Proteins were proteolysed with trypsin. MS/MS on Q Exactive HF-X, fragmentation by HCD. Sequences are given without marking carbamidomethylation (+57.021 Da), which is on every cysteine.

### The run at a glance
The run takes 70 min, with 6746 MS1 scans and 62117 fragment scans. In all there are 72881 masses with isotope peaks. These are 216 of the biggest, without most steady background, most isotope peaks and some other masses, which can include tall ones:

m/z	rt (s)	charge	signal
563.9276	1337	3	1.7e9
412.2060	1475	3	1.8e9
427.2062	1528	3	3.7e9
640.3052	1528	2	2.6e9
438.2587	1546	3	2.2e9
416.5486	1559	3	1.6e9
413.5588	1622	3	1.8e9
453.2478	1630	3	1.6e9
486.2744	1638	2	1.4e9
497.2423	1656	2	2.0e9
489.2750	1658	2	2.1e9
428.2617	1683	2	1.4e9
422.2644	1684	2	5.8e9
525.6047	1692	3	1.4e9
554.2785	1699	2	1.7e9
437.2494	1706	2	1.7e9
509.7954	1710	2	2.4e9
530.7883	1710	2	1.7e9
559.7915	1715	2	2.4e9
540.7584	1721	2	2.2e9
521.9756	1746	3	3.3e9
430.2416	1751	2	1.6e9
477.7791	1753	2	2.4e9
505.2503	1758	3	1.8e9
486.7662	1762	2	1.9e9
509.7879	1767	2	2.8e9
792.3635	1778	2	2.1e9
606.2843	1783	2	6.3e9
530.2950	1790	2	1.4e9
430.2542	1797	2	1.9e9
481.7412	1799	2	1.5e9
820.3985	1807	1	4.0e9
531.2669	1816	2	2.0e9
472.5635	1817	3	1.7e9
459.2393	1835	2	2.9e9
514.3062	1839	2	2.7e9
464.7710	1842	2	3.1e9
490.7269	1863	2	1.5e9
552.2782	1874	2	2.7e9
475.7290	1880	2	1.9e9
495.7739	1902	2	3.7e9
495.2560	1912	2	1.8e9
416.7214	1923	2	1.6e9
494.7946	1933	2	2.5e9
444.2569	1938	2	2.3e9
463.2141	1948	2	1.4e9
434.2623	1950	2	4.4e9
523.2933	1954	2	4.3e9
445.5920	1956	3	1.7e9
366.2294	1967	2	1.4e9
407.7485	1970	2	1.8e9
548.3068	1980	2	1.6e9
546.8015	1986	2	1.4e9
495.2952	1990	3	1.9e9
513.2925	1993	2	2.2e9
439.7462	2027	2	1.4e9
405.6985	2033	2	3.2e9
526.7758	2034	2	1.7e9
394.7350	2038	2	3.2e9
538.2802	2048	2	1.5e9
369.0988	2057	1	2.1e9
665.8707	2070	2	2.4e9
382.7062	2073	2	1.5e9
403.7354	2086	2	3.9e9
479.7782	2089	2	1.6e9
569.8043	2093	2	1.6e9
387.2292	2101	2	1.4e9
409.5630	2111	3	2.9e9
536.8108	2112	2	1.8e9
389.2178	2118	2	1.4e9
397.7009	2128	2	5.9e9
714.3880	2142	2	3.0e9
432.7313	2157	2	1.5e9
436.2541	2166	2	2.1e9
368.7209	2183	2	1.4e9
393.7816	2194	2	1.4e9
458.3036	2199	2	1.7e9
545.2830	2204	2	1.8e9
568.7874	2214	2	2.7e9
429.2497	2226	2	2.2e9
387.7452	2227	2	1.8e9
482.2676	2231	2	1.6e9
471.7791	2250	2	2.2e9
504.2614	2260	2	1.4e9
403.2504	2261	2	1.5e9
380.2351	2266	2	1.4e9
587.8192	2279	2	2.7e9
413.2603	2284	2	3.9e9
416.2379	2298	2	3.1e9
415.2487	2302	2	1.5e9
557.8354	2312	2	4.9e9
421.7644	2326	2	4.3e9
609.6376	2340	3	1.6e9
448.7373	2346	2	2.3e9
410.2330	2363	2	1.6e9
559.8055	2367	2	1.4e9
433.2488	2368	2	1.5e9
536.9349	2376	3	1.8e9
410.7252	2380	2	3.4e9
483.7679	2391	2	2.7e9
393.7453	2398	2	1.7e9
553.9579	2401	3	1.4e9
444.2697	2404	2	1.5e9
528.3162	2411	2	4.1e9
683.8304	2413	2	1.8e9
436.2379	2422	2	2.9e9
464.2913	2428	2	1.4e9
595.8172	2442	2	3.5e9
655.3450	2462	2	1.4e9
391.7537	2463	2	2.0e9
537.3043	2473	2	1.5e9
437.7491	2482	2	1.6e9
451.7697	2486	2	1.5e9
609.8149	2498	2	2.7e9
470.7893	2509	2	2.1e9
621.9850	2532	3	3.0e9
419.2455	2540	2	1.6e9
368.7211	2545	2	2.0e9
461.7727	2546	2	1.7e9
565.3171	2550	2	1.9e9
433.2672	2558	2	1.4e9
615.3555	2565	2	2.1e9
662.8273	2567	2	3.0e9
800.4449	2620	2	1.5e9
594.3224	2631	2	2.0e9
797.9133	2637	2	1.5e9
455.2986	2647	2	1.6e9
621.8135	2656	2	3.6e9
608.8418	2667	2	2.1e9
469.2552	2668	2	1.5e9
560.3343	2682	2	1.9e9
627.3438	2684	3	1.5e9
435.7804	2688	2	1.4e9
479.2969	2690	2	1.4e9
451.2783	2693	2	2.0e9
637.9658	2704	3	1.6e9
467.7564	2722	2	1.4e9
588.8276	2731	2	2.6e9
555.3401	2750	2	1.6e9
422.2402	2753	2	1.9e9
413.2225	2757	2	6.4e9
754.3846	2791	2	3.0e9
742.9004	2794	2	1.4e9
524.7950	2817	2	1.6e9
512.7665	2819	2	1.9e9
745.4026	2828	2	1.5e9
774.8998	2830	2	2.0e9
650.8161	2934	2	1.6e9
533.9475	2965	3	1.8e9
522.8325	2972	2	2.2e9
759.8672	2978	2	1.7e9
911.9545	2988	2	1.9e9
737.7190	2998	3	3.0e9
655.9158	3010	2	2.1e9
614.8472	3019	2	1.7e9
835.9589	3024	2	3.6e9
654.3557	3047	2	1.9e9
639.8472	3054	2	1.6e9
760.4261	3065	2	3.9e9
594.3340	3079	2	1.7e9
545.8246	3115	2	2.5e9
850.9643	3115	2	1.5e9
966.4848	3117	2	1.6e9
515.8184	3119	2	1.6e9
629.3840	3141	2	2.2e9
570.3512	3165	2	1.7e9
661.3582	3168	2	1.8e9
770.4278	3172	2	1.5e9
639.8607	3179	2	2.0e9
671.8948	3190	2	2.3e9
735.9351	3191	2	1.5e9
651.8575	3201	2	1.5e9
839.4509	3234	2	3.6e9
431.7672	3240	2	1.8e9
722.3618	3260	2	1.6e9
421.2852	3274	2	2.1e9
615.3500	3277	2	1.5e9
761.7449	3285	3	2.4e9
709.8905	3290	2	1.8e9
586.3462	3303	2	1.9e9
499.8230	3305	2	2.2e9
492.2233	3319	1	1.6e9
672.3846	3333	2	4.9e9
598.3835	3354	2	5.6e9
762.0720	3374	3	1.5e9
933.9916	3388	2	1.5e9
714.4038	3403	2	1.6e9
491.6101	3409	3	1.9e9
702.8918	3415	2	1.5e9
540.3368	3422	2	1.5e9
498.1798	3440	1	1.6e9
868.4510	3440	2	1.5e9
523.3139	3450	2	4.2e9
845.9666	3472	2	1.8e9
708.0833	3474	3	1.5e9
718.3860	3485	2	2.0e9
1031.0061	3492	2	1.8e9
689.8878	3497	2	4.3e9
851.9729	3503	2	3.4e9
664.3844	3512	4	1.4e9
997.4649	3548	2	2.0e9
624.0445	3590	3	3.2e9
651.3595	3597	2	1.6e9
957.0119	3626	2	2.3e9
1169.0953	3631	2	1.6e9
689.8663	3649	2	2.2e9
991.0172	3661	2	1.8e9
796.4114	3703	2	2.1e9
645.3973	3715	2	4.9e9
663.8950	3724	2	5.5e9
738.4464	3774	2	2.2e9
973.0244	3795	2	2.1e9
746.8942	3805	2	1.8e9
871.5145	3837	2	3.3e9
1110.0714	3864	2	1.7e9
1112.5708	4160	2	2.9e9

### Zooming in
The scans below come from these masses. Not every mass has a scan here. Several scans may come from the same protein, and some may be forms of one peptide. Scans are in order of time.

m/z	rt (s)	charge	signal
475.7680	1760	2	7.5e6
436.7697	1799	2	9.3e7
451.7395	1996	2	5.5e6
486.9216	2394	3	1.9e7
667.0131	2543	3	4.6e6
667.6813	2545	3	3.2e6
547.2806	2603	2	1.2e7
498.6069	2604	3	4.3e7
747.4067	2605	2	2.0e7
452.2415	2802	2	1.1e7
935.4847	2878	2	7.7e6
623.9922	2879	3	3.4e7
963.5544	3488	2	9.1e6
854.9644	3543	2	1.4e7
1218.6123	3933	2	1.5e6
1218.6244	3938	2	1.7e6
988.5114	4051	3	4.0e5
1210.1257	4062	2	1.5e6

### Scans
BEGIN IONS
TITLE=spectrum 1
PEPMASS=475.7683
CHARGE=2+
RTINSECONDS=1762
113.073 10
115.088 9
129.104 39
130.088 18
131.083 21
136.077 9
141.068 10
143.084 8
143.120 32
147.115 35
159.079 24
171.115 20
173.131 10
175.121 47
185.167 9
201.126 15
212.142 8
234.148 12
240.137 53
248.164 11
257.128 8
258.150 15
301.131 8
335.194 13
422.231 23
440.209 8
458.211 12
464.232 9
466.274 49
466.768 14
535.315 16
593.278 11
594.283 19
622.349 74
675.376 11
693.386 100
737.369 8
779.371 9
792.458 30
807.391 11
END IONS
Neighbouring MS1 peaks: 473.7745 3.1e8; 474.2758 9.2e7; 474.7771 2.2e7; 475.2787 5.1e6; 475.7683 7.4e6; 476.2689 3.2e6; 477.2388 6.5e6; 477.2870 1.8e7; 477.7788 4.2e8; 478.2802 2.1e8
Ion assignments: y1 +K (147.115), y2 +S (234.148), y3 +T (335.194), y4 +S (422.231), y5 +L (535.315), y6 +S (622.349), y7 +A (693.386), y8 +V (792.458), b2 +GT (159.079), b3 +V (258.150), y1-H2O (129.104), y1-NH3 (130.088), y7-H2O (675.376), b2-H2O (141.068), b3-H2O (240.137), a2 (131.083), int. VA-CO (143.120), int. VA (171.115), int. TV-CO (173.131), int. TV (201.126)
Assignment: GTVASLSTSK
Confidence in the match: 99%

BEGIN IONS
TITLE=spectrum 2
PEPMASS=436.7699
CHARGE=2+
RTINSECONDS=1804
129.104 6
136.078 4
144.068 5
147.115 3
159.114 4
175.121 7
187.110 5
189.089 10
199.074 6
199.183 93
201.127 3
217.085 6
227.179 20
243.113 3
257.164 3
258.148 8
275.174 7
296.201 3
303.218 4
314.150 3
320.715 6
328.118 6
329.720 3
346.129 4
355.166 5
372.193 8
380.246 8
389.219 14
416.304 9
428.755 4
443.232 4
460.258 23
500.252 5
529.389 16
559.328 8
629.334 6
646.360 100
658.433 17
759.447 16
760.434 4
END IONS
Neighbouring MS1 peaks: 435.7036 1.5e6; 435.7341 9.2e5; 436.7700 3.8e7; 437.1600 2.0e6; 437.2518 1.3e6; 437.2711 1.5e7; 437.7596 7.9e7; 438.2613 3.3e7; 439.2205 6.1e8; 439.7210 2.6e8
Ion assignments: y1 +K (147.115), y2 +Q (275.174), y3 +N (389.219), y4 +A (460.258), y5 +V (559.328), y6 +S (646.360), y7 +I (759.447), b2 +II (227.179), y1-H2O (129.104), y2-H2O (257.164), y2-NH3 (258.148), y3-NH3 (372.193), y4-NH3 (443.232), y6-NH3 (629.334), b3-H2O (296.201), a2 (199.183), int. SV-CO (159.114), int. SV (187.110), int. IS (201.127), int. NQ (243.113), int. ANQ (314.150)
Assignment: IISVANQK
Confidence in the match: 99%

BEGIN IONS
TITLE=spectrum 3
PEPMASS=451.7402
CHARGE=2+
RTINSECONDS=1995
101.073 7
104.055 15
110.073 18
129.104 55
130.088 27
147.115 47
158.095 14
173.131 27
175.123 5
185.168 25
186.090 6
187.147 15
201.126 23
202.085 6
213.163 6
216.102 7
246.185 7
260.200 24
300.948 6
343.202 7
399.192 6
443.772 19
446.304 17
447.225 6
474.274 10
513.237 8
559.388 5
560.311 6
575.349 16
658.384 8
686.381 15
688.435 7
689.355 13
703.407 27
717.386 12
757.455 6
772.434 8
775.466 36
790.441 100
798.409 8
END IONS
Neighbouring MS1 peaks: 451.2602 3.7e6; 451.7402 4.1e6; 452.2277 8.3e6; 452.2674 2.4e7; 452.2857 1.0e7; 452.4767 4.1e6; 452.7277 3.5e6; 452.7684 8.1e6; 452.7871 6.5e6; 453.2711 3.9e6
Ion assignments: y1 +K (147.115), y2 +L (260.200), y6 (717.386), b2 +AN (186.090), y1-NH3 (130.088), a2 (158.095)
Assignment: ANDDINLK
Confidence in the match: 30%
Alternative assignments: NANDDILK [30%]; other [40%]
Another sequence also explains some of the peaks.

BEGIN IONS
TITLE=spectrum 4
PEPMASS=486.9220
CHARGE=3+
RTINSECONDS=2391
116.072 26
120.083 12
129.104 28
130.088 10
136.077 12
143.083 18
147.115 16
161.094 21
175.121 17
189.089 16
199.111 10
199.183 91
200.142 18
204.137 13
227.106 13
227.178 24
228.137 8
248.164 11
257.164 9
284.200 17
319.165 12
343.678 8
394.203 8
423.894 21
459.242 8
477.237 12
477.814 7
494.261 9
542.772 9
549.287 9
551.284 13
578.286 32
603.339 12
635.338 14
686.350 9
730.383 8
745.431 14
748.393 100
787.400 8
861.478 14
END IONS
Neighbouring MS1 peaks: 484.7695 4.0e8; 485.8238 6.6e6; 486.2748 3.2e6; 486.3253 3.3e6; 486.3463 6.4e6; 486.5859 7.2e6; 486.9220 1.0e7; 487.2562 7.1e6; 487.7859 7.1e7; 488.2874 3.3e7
Ion assignments: y1 +R (175.121), y4 +CIT (549.287), y5 +H (686.350), y5++ (343.678), y6 +T (787.400), y6++ (394.203), y8++ +SL (494.261), y9++ +N (551.284), y9-NH3++ (542.772)
Assignment: ENINSLTHCITR isolated at M+1
Confidence in the match: 90%

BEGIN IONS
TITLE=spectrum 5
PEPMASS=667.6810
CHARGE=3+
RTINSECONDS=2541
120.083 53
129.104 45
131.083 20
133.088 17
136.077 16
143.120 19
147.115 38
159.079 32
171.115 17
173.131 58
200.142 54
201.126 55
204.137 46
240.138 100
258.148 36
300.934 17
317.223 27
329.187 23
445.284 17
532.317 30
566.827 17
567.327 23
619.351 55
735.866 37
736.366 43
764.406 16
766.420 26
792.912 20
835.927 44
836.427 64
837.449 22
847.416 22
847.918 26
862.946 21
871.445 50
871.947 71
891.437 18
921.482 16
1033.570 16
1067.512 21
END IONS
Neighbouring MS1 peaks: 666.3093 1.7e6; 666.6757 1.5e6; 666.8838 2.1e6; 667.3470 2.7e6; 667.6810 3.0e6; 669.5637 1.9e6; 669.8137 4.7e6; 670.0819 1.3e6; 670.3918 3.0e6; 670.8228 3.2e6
Ion assignments: y1 +K (147.115), y2 +G (204.137), y3 +L (317.223), y5 +GA (445.284), y6 +S (532.317), y7 +S (619.351), y8 +F (766.420), y11 +DDA (1067.512), y15++ (735.866), y17++ +SL (835.927), y18++ +A (871.445), b2 +GT (159.079), b3 +V (258.148), b4 +A (329.187), y1-H2O (129.104), b3-H2O (240.138), a2 (131.083), int. VA-CO (143.120), int. VA (171.115), int. TV-CO (173.131), int. TV (201.126), immonium F (120.083), y15++ isotope (736.366), y17++ isotope (836.427), y18++ isotope (871.947)
Assignment: GTVASLSTSKDDAFSSGALGK isolated at M+2
Confidence in the match: 99%

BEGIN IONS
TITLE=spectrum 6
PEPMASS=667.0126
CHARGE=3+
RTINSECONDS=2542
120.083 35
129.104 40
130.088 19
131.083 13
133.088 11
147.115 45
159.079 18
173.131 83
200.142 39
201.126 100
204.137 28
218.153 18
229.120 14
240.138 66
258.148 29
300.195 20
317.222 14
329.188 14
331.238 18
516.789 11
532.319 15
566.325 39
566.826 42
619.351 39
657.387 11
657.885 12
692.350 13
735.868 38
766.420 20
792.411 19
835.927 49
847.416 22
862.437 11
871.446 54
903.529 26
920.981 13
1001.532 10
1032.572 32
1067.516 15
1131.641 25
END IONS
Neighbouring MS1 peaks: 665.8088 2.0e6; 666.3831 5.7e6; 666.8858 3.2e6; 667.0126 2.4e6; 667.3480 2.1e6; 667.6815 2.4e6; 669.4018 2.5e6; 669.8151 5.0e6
Compared with scan 1, this peptide measures about 1048.49 Da heavier. Recurring here: that scan's b2, b3 and y1.
Ion assignments: y1 +K (147.115), y2 +G (204.137), y3 +L (317.222), y6 +SGA (532.319), y7 +S (619.351), y8 +F (766.420), y11 +DDA (1067.516), y14++ +TSK (692.350), y15++ +S (735.868), y16++ +L (792.411), y17++ +S (835.927), y18++ +A (871.446), y19++ +V (920.981), b2 +GT (159.079), b3 +V (258.148), b4 +A (329.188), y1-H2O (129.104), y1-NH3 (130.088), y3-NH3 (300.195), y18-H2O++ (862.437), b3-H2O (240.138), a2 (131.083), immonium F (120.083)
Assignment: GTVASLSTSKDDAFSSGALGK
Confidence in the match: 99%
Probable co-eluting peptide: SLVETDKIDLAK/2 at m/z 666.38, with b2 (201.126), y2 (218.153), y3 (331.238), y8 (903.529), b9 (1001.532), y9 (1032.572), y10 (1131.641)

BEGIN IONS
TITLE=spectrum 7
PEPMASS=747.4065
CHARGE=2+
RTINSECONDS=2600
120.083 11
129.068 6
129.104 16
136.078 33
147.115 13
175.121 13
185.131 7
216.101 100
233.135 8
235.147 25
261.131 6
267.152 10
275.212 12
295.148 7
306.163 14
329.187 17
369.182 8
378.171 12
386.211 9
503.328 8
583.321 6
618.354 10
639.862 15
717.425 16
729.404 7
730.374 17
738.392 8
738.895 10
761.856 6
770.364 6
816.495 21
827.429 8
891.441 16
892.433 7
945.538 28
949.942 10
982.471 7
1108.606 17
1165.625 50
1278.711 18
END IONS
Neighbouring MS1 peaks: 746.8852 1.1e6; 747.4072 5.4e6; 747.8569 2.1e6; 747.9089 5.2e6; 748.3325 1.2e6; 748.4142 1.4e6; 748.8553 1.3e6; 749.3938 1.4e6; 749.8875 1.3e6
Ion assignments: y1 +K (147.115), y2 +K (275.212), y4 +EV (503.328), y5 +D (618.354), y6 +V (717.425), y7 +V (816.495), y8 +E (945.538), y9 +Y (1108.606), y10 +G (1165.625), y10++ (583.321), y11 +L (1278.711), y11++ (639.862), b2 +TN (216.101), b3 +L (329.187), b4 +G (386.211), y1-H2O (129.104), b4-NH3 (369.182), p-NH3++ (738.895), immonium Y (136.078)
Assignment: TNLGYEVVDEVKK
Confidence in the match: 99%

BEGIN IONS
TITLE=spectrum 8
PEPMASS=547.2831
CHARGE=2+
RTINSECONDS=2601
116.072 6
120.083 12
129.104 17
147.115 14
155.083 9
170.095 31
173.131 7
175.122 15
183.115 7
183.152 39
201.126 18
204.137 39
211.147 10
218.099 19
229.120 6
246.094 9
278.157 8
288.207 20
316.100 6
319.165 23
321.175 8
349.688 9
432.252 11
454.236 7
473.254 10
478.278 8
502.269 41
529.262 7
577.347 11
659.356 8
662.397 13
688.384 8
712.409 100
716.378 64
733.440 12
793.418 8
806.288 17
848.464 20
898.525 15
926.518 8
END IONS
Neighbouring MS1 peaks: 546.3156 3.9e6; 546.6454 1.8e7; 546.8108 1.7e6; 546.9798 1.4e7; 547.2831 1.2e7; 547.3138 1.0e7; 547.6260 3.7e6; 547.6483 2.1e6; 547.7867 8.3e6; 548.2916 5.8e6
Ion assignments: y1 +K (147.115), y2 +M (278.157), y4 +TV (478.278), y5 +V (577.347), y7 +GV (733.440), y8 +D (848.464), b2 +NM (246.094), y1-H2O (129.104), a2 (218.099)
Assignment: NMDGVVTVMK
Confidence in the match: 90%
Probable co-eluting peptide: RTGASVSGPIPLPTER/3 at m/z 546.65, with y1 (175.122), b5 (473.254), y4 (502.269), b7 (659.356), y6 (712.409), b8 (716.378), b10 (926.518)

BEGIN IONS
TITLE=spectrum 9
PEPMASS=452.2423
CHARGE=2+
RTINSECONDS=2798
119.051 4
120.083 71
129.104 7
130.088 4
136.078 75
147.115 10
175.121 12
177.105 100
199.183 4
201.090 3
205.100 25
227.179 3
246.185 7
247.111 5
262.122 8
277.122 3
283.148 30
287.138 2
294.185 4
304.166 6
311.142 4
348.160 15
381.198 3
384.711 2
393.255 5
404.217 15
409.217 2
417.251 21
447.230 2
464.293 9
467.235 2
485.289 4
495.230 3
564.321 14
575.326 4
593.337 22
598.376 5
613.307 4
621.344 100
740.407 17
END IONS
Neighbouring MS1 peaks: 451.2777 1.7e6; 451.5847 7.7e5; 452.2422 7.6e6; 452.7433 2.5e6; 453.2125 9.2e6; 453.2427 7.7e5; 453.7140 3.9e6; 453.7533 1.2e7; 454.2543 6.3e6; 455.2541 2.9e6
Ion assignments: y1 +K (147.115), y2 +V (246.185), y3 +F (393.255), y4 +A (464.293), y5 +E (593.337), y6 +F (740.407), b2 +YF (311.142), y1-H2O (129.104), y1-NH3 (130.088), y5-H2O (575.326), a2 (283.148), int. EA (201.090), int. FE (277.122), int. FEA (348.160), int. EAFV (447.230), int. FEAF (495.230), immonium F (120.083), immonium Y (136.078)
Assignment: YFEAFVK
Confidence in the match: 99%

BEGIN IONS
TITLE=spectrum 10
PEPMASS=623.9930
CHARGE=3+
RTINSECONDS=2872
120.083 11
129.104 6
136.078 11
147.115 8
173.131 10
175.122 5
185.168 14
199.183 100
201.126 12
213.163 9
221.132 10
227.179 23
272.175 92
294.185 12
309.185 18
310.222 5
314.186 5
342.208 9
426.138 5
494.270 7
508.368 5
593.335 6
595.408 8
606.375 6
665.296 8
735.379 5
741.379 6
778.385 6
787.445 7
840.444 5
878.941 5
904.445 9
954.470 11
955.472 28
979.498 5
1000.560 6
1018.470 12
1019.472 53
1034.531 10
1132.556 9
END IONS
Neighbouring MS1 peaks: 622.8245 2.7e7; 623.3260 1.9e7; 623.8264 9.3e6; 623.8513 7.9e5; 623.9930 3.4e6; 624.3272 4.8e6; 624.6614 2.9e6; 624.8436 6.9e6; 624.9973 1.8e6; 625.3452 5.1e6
Ion assignments: y1 +R (175.122), y2 +P (272.175), y5 +DYD (665.296), y6 +I (778.385), y13++ (735.379), y16++ +SEA (878.941), b2 +LS (201.126), b10 (979.498), a2 (173.131), int. IID (342.208), immonium Y (136.078)
Assignment: LSEAPSHGLSIIDYDPR
Confidence in the match: 99%

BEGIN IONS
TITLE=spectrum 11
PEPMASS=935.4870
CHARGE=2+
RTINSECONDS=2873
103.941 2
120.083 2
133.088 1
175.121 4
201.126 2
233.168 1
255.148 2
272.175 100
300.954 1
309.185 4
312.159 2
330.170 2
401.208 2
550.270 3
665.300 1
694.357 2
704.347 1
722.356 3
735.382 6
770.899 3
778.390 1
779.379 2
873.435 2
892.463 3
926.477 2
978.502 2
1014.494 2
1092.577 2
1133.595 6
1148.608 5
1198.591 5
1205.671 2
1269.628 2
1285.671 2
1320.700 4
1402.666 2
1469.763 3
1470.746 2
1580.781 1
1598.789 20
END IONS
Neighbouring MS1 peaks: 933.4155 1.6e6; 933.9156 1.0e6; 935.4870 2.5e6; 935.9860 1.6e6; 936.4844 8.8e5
Same neutral mass as scan 10, in a different charge state and at about the same time. Shared peaks include scan 10's b2, y1, y2, y5, y6 and y13++.
Ion assignments: y1 +R (175.121), y2 +P (272.175), y4 +YD (550.270), y5 +D (665.300), y6 +I (778.390), y8 +SI (978.502), y10 +GL (1148.608), y11 +H (1285.671), y13 +PS (1469.763), y13++ (735.382), y14++ +A (770.899), b2 +LS (201.126), b3 +E (330.170), b4 +A (401.208), b7 +PSH (722.356), b8 +G (779.379), b9 +L (892.463), b11 +SI (1092.577), b12 +I (1205.671), b13 +D (1320.700), b15 +YD (1598.789), y2-NH3 (255.148), b3-H2O (312.159), b7-H2O (704.347), b15-H2O (1580.781), a7 (694.357), p-H2O++ (926.477)
Assignment: LSEAPSHGLSIIDYDPR
Confidence in the match: 99%

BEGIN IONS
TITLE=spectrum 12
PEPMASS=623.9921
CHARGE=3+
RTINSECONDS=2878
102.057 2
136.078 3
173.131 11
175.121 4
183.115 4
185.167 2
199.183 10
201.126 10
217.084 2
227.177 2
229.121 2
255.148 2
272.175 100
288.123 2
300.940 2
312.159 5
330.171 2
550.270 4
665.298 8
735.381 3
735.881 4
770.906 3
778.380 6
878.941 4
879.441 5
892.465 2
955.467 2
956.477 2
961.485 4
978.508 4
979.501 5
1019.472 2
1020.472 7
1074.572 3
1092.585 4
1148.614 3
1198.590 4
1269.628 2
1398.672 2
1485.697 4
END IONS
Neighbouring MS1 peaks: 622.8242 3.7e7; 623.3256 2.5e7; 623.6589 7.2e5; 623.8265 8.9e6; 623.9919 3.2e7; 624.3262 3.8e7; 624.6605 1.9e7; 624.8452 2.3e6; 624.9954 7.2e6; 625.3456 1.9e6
The same precursor as scan 10 and at about the same time. The peaks in common include that scan's b2, b10, y1, y2, y5, y6, y13++ and y16++.
Ion assignments: y1 +R (175.121), y2 +P (272.175), y4 +YD (550.270), y5 +D (665.298), y6 +I (778.380), y8 +SI (978.508), y10 +GL (1148.614), y13++ +PSH (735.381), y14++ +A (770.906), y16++ +SE (878.941), b2 +LS (201.126), b3 +E (330.171), b9 (892.465), b10 +S (979.501), b11 +I (1092.585), y2-NH3 (255.148), b2-H2O (183.115), b3-H2O (312.159), b10-H2O (961.485), b11-H2O (1074.572), a2 (173.131), int. II-CO (199.183), int. SE (217.084), int. II (227.177), int. ID (229.121), int. SEA (288.123), immonium E (102.057), immonium Y (136.078), y13++ isotope (735.881), y16++ isotope (879.441)
Assignment: LSEAPSHGLSIIDYDPR
Confidence in the match: 99%

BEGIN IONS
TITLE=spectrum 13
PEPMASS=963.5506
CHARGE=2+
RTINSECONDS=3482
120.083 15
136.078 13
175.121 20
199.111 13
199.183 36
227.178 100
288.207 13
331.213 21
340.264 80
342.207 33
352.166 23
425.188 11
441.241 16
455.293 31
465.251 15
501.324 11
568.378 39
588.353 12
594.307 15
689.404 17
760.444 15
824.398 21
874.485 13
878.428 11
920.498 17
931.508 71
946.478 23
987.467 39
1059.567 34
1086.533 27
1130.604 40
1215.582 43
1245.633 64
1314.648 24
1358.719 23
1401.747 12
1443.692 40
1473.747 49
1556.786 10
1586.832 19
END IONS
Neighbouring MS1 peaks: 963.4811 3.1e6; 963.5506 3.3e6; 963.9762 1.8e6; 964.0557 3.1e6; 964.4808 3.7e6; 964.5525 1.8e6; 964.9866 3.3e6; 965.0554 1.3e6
Ion assignments: y1 +R (175.121), y3 +GV (331.213), y5 +GL (501.324), y6 +S (588.353), y7 +T (689.404), y8 +A (760.444), y9 +N (874.485), y10 +G (931.508), y11 +Q (1059.567), y12 +A (1130.604), y13 +D (1245.633), y14 +I (1358.719), y15 +D (1473.747), y16 +I (1586.832), b2 +IL (227.178), b3 +L (340.264), b5 +ID (568.378), a2 (199.183), int. LID (342.207), int. LLID (455.293)
Assignment: ILLIDIDAQGNATSGLGVR
Confidence in the match: 99%
Probable co-eluting peptide: GNPTIEVEVYTESGAFGR/2 at m/z 963.48, with y6 (594.307), y8 (824.398), y9 (987.467), y10 (1086.533), y11 (1215.582), y12 (1314.648), y13 (1443.692), y14 (1556.786)

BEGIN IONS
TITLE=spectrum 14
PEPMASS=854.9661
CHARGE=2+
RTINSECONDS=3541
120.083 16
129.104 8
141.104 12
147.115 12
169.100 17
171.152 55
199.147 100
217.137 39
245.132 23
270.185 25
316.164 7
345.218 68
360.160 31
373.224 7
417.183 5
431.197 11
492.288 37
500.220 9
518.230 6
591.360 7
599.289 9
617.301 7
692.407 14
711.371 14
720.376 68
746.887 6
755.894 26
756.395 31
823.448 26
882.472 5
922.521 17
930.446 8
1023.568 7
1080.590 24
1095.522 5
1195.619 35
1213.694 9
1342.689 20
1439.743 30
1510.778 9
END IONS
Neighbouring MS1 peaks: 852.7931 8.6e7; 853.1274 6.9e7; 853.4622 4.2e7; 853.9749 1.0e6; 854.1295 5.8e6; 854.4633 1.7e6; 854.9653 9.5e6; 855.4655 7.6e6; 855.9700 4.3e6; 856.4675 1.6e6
Ion assignments: y1 +K (147.115), y3 +PT (345.218), y4 +F (492.288), y5 +V (591.360), y6 +T (692.407), y7 +M (823.448), y8 +V (922.521), y9 +T (1023.568), y10 +G (1080.590), y11 +D (1195.619), y12 +F (1342.689), y13 +P (1439.743), y13++ (720.376), y14 +A (1510.778), y14++ (755.894), b2 +VV (199.147), b3 +A (270.185), y1-H2O (129.104), y13-H2O++ (711.371), y14-H2O++ (746.887), a2 (171.152), int. AP-CO (141.104), int. AP (169.100), int. PF-CO (217.137), int. PF (245.132), int. PFD (360.160), int. PFDG (417.183), int. APFD (431.197), int. PFDGT (518.230), int. PFDGTV (617.301), immonium F (120.083), y14++ isotope (756.395)
Assignment: VVAPFDGTVMTVFPTK
Confidence in the match: 99%

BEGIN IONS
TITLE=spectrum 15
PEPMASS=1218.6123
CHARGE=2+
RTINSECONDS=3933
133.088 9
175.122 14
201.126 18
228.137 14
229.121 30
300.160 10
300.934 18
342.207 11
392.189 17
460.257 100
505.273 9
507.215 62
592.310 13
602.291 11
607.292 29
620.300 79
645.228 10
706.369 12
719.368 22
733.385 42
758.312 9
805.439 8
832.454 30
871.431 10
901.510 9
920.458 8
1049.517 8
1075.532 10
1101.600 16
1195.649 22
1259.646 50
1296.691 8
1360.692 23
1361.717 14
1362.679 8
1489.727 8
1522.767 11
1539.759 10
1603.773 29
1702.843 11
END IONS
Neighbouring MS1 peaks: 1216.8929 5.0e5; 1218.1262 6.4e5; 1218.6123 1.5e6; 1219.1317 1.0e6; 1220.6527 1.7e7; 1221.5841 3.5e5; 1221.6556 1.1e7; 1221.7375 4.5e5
Ion assignments: y1 +R (175.122), y4 +PTS (460.257), y5 +M[+15.9949] (607.292), y6 +V (706.369), y7 +V (805.439), y8 +D (920.458), y9 +E (1049.517), y11 +PI (1259.646), y12 +T (1360.692), y13 +E (1489.727), y14 +N (1603.773), y15 +V (1702.843), b2 +DI (229.121), b3 +Y (392.189), b4 +D (507.215), b5 +I (620.300), b6 +L (733.385), b7 +V (832.454), b9 +NE (1075.532), y11-CH4SO (1195.649), y12-CH4SO (1296.691), b5-H2O (602.291), a2 (201.126), int. DIL (342.207), int. IYDI (505.273)
Assignment: DIYDILVNETPIEDVVM[+15.9949]PTSR isolated at M+1
Confidence in the match: 90%

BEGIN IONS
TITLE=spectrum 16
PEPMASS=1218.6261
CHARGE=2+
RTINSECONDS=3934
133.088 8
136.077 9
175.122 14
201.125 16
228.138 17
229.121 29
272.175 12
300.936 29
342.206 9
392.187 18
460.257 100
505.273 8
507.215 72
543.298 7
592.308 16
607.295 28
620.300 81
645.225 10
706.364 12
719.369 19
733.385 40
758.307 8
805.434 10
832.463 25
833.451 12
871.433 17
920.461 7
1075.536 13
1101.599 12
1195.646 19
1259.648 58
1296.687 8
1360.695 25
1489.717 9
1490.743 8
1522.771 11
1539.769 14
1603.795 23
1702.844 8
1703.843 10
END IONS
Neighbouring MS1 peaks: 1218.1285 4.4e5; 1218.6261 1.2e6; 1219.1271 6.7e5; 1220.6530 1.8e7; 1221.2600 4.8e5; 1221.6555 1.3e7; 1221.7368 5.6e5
Ion assignments: y1 +R (175.122), y4 +PTS (460.257), y5 +M[+15.9949] (607.295), y6 +V (706.364), y7 +V (805.434), y8 +D (920.461), y11 +PIE (1259.648), y12 +T (1360.695), y14 +NE (1603.795), y15 +V (1702.844), b2 +DI (229.121), b3 +Y (392.187), b4 +D (507.215), b5 +I (620.300), b6 +L (733.385), b7 +V (832.463), b9 +NE (1075.536), y5-CH4SO (543.298), y11-CH4SO (1195.646), a2 (201.125), a5 (592.308), int. DIL (342.206), int. IYDI (505.273), immonium Y (136.077), y15 isotope (1703.843)
Assignment: DIYDILVNETPIEDVVM[+15.9949]PTSR isolated at M+1
Confidence in the match: 99%

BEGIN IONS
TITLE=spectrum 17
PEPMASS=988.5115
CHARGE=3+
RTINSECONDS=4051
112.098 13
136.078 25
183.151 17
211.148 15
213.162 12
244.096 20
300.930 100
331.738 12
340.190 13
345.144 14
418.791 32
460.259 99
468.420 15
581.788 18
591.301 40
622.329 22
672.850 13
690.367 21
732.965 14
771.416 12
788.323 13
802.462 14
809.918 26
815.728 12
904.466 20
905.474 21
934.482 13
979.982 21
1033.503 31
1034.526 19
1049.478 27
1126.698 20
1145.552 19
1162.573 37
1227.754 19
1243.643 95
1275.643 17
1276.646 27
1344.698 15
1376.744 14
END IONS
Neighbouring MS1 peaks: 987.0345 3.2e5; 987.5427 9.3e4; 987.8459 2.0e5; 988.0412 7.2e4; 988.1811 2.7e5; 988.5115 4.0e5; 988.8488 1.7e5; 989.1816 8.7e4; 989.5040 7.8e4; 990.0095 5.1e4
Ion assignments: y4 (460.259), y5 +M (591.301), y6 +V (690.367), y8 +DV (904.466), y9 +E (1033.503), y11 +PI (1243.643), y11++ (622.329), y12 +T (1344.698), y12++ (672.850), b9 (1049.478), b10 +I (1162.573), b10++ (581.788), b11 +L (1275.643), y7-H2O (771.416), b10-NH3 (1145.552), int. PI-CO (183.151), int. PI (211.148), int. LV (213.162), int. NE (244.096), int. PIE (340.190), int. NET (345.144), immonium Y (136.078), y8 isotope (905.474), b11 isotope (1276.646)
Assignment: ADVEKDIYDILVNETPIEDVVMPTSR isolated at M+2
Confidence in the match: 85%
Alternative assignments: ADVEKDIYDILVN[+0.9840]ETPIEDVVMPTSR isolated at M+1 [5%]
Deamidation and a 13C precursor both add about 1 Da.

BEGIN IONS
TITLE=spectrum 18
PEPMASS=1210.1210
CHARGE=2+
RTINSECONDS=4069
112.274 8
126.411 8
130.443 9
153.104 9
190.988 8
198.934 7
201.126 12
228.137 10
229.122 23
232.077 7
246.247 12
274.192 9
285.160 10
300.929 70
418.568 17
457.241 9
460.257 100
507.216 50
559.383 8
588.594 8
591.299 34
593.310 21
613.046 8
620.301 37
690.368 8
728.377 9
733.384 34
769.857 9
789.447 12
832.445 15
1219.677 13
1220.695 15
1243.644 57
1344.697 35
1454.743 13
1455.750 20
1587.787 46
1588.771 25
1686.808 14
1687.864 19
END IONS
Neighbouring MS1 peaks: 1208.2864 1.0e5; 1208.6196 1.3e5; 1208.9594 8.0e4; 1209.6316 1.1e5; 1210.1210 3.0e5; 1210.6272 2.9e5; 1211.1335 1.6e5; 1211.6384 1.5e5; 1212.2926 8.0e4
Ion assignments: y4 (460.257), y5 +M (591.299), y6 +V (690.368), y11 (1243.644), y12 +T (1344.697), y14 +NE (1587.787), b2 +DI (229.122), b4 +YD (507.216), b5 +I (620.301), b6 +L (733.384), a2 (201.126)
Assignment: DIYDILVNETPIEDVVMPTSR
Confidence in the match: 99%

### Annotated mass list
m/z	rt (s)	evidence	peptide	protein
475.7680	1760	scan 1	GTVASLSTSK	PTS system sucrose-specific EIIBCA component (A0A7Z8D018)
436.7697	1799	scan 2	IISVANQK	Sporulation initiation inhibitor protein Soj (A0A2R8A417)
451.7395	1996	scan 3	ANDDINLK (only a guess)	Heme ABC transporter ATP-binding protein (A0A2R8A253), if the peptide is right
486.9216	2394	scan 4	ENINSLTHCITR isolated at M+1	PTS system sucrose-specific EIIBCA component (A0A7Z8D018)
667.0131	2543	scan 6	GTVASLSTSKDDAFSSGALGK	PTS system sucrose-specific EIIBCA component (A0A7Z8D018)
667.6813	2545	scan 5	GTVASLSTSKDDAFSSGALGK isolated at M+2	PTS system sucrose-specific EIIBCA component (A0A7Z8D018)
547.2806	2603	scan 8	NMDGVVTVMK	PTS system sucrose-specific EIIBCA component (A0A7Z8D018)
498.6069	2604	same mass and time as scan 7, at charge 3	TNLGYEVVDEVKK	Sporulation initiation inhibitor protein Soj (A0A2R8A417)
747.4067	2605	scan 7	TNLGYEVVDEVKK	Sporulation initiation inhibitor protein Soj (A0A2R8A417)
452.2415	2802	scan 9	YFEAFVK	PTS system sucrose-specific EIIBCA component (A0A7Z8D018)
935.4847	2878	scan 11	LSEAPSHGLSIIDYDPR	Sporulation initiation inhibitor protein Soj (A0A2R8A417)
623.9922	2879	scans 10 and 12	LSEAPSHGLSIIDYDPR	Sporulation initiation inhibitor protein Soj (A0A2R8A417)
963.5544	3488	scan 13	ILLIDIDAQGNATSGLGVR	Sporulation initiation inhibitor protein Soj (A0A2R8A417)
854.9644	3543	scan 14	VVAPFDGTVMTVFPTK	PTS system sucrose-specific EIIBCA component (A0A7Z8D018)
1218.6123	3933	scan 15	DIYDILVNETPIEDVVM[+15.9949]PTSR isolated at M+1	Sporulation initiation inhibitor protein Soj (A0A2R8A417)
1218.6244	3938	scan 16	DIYDILVNETPIEDVVM[+15.9949]PTSR isolated at M+1	Sporulation initiation inhibitor protein Soj (A0A2R8A417)
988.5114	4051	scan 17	ADVEKDIYDILVNETPIEDVVMPTSR isolated at M+2	Sporulation initiation inhibitor protein Soj (A0A2R8A417)
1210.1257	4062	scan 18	DIYDILVNETPIEDVVMPTSR	Sporulation initiation inhibitor protein Soj (A0A2R8A417)

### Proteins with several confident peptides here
- Scans 1, 4, 5, 6, 8, 9 and 14: 6 peptides of PTS system sucrose-specific EIIBCA component (CKN69_08665, A0A7Z8D018). These scans cover residues 19-30, 48-57, 492-512, 523-538 and 566-572 of its 632 residues.
- Scans 2, 7, 10, 11, 12, 13, 15, 16, 17 and 18: 6 peptides of Sporulation initiation inhibitor protein Soj (CKN69_02380, A0A2R8A417). These scans cover residues 4-11, 34-52, 54-79, 190-202 and 219-235 of its 254 residues.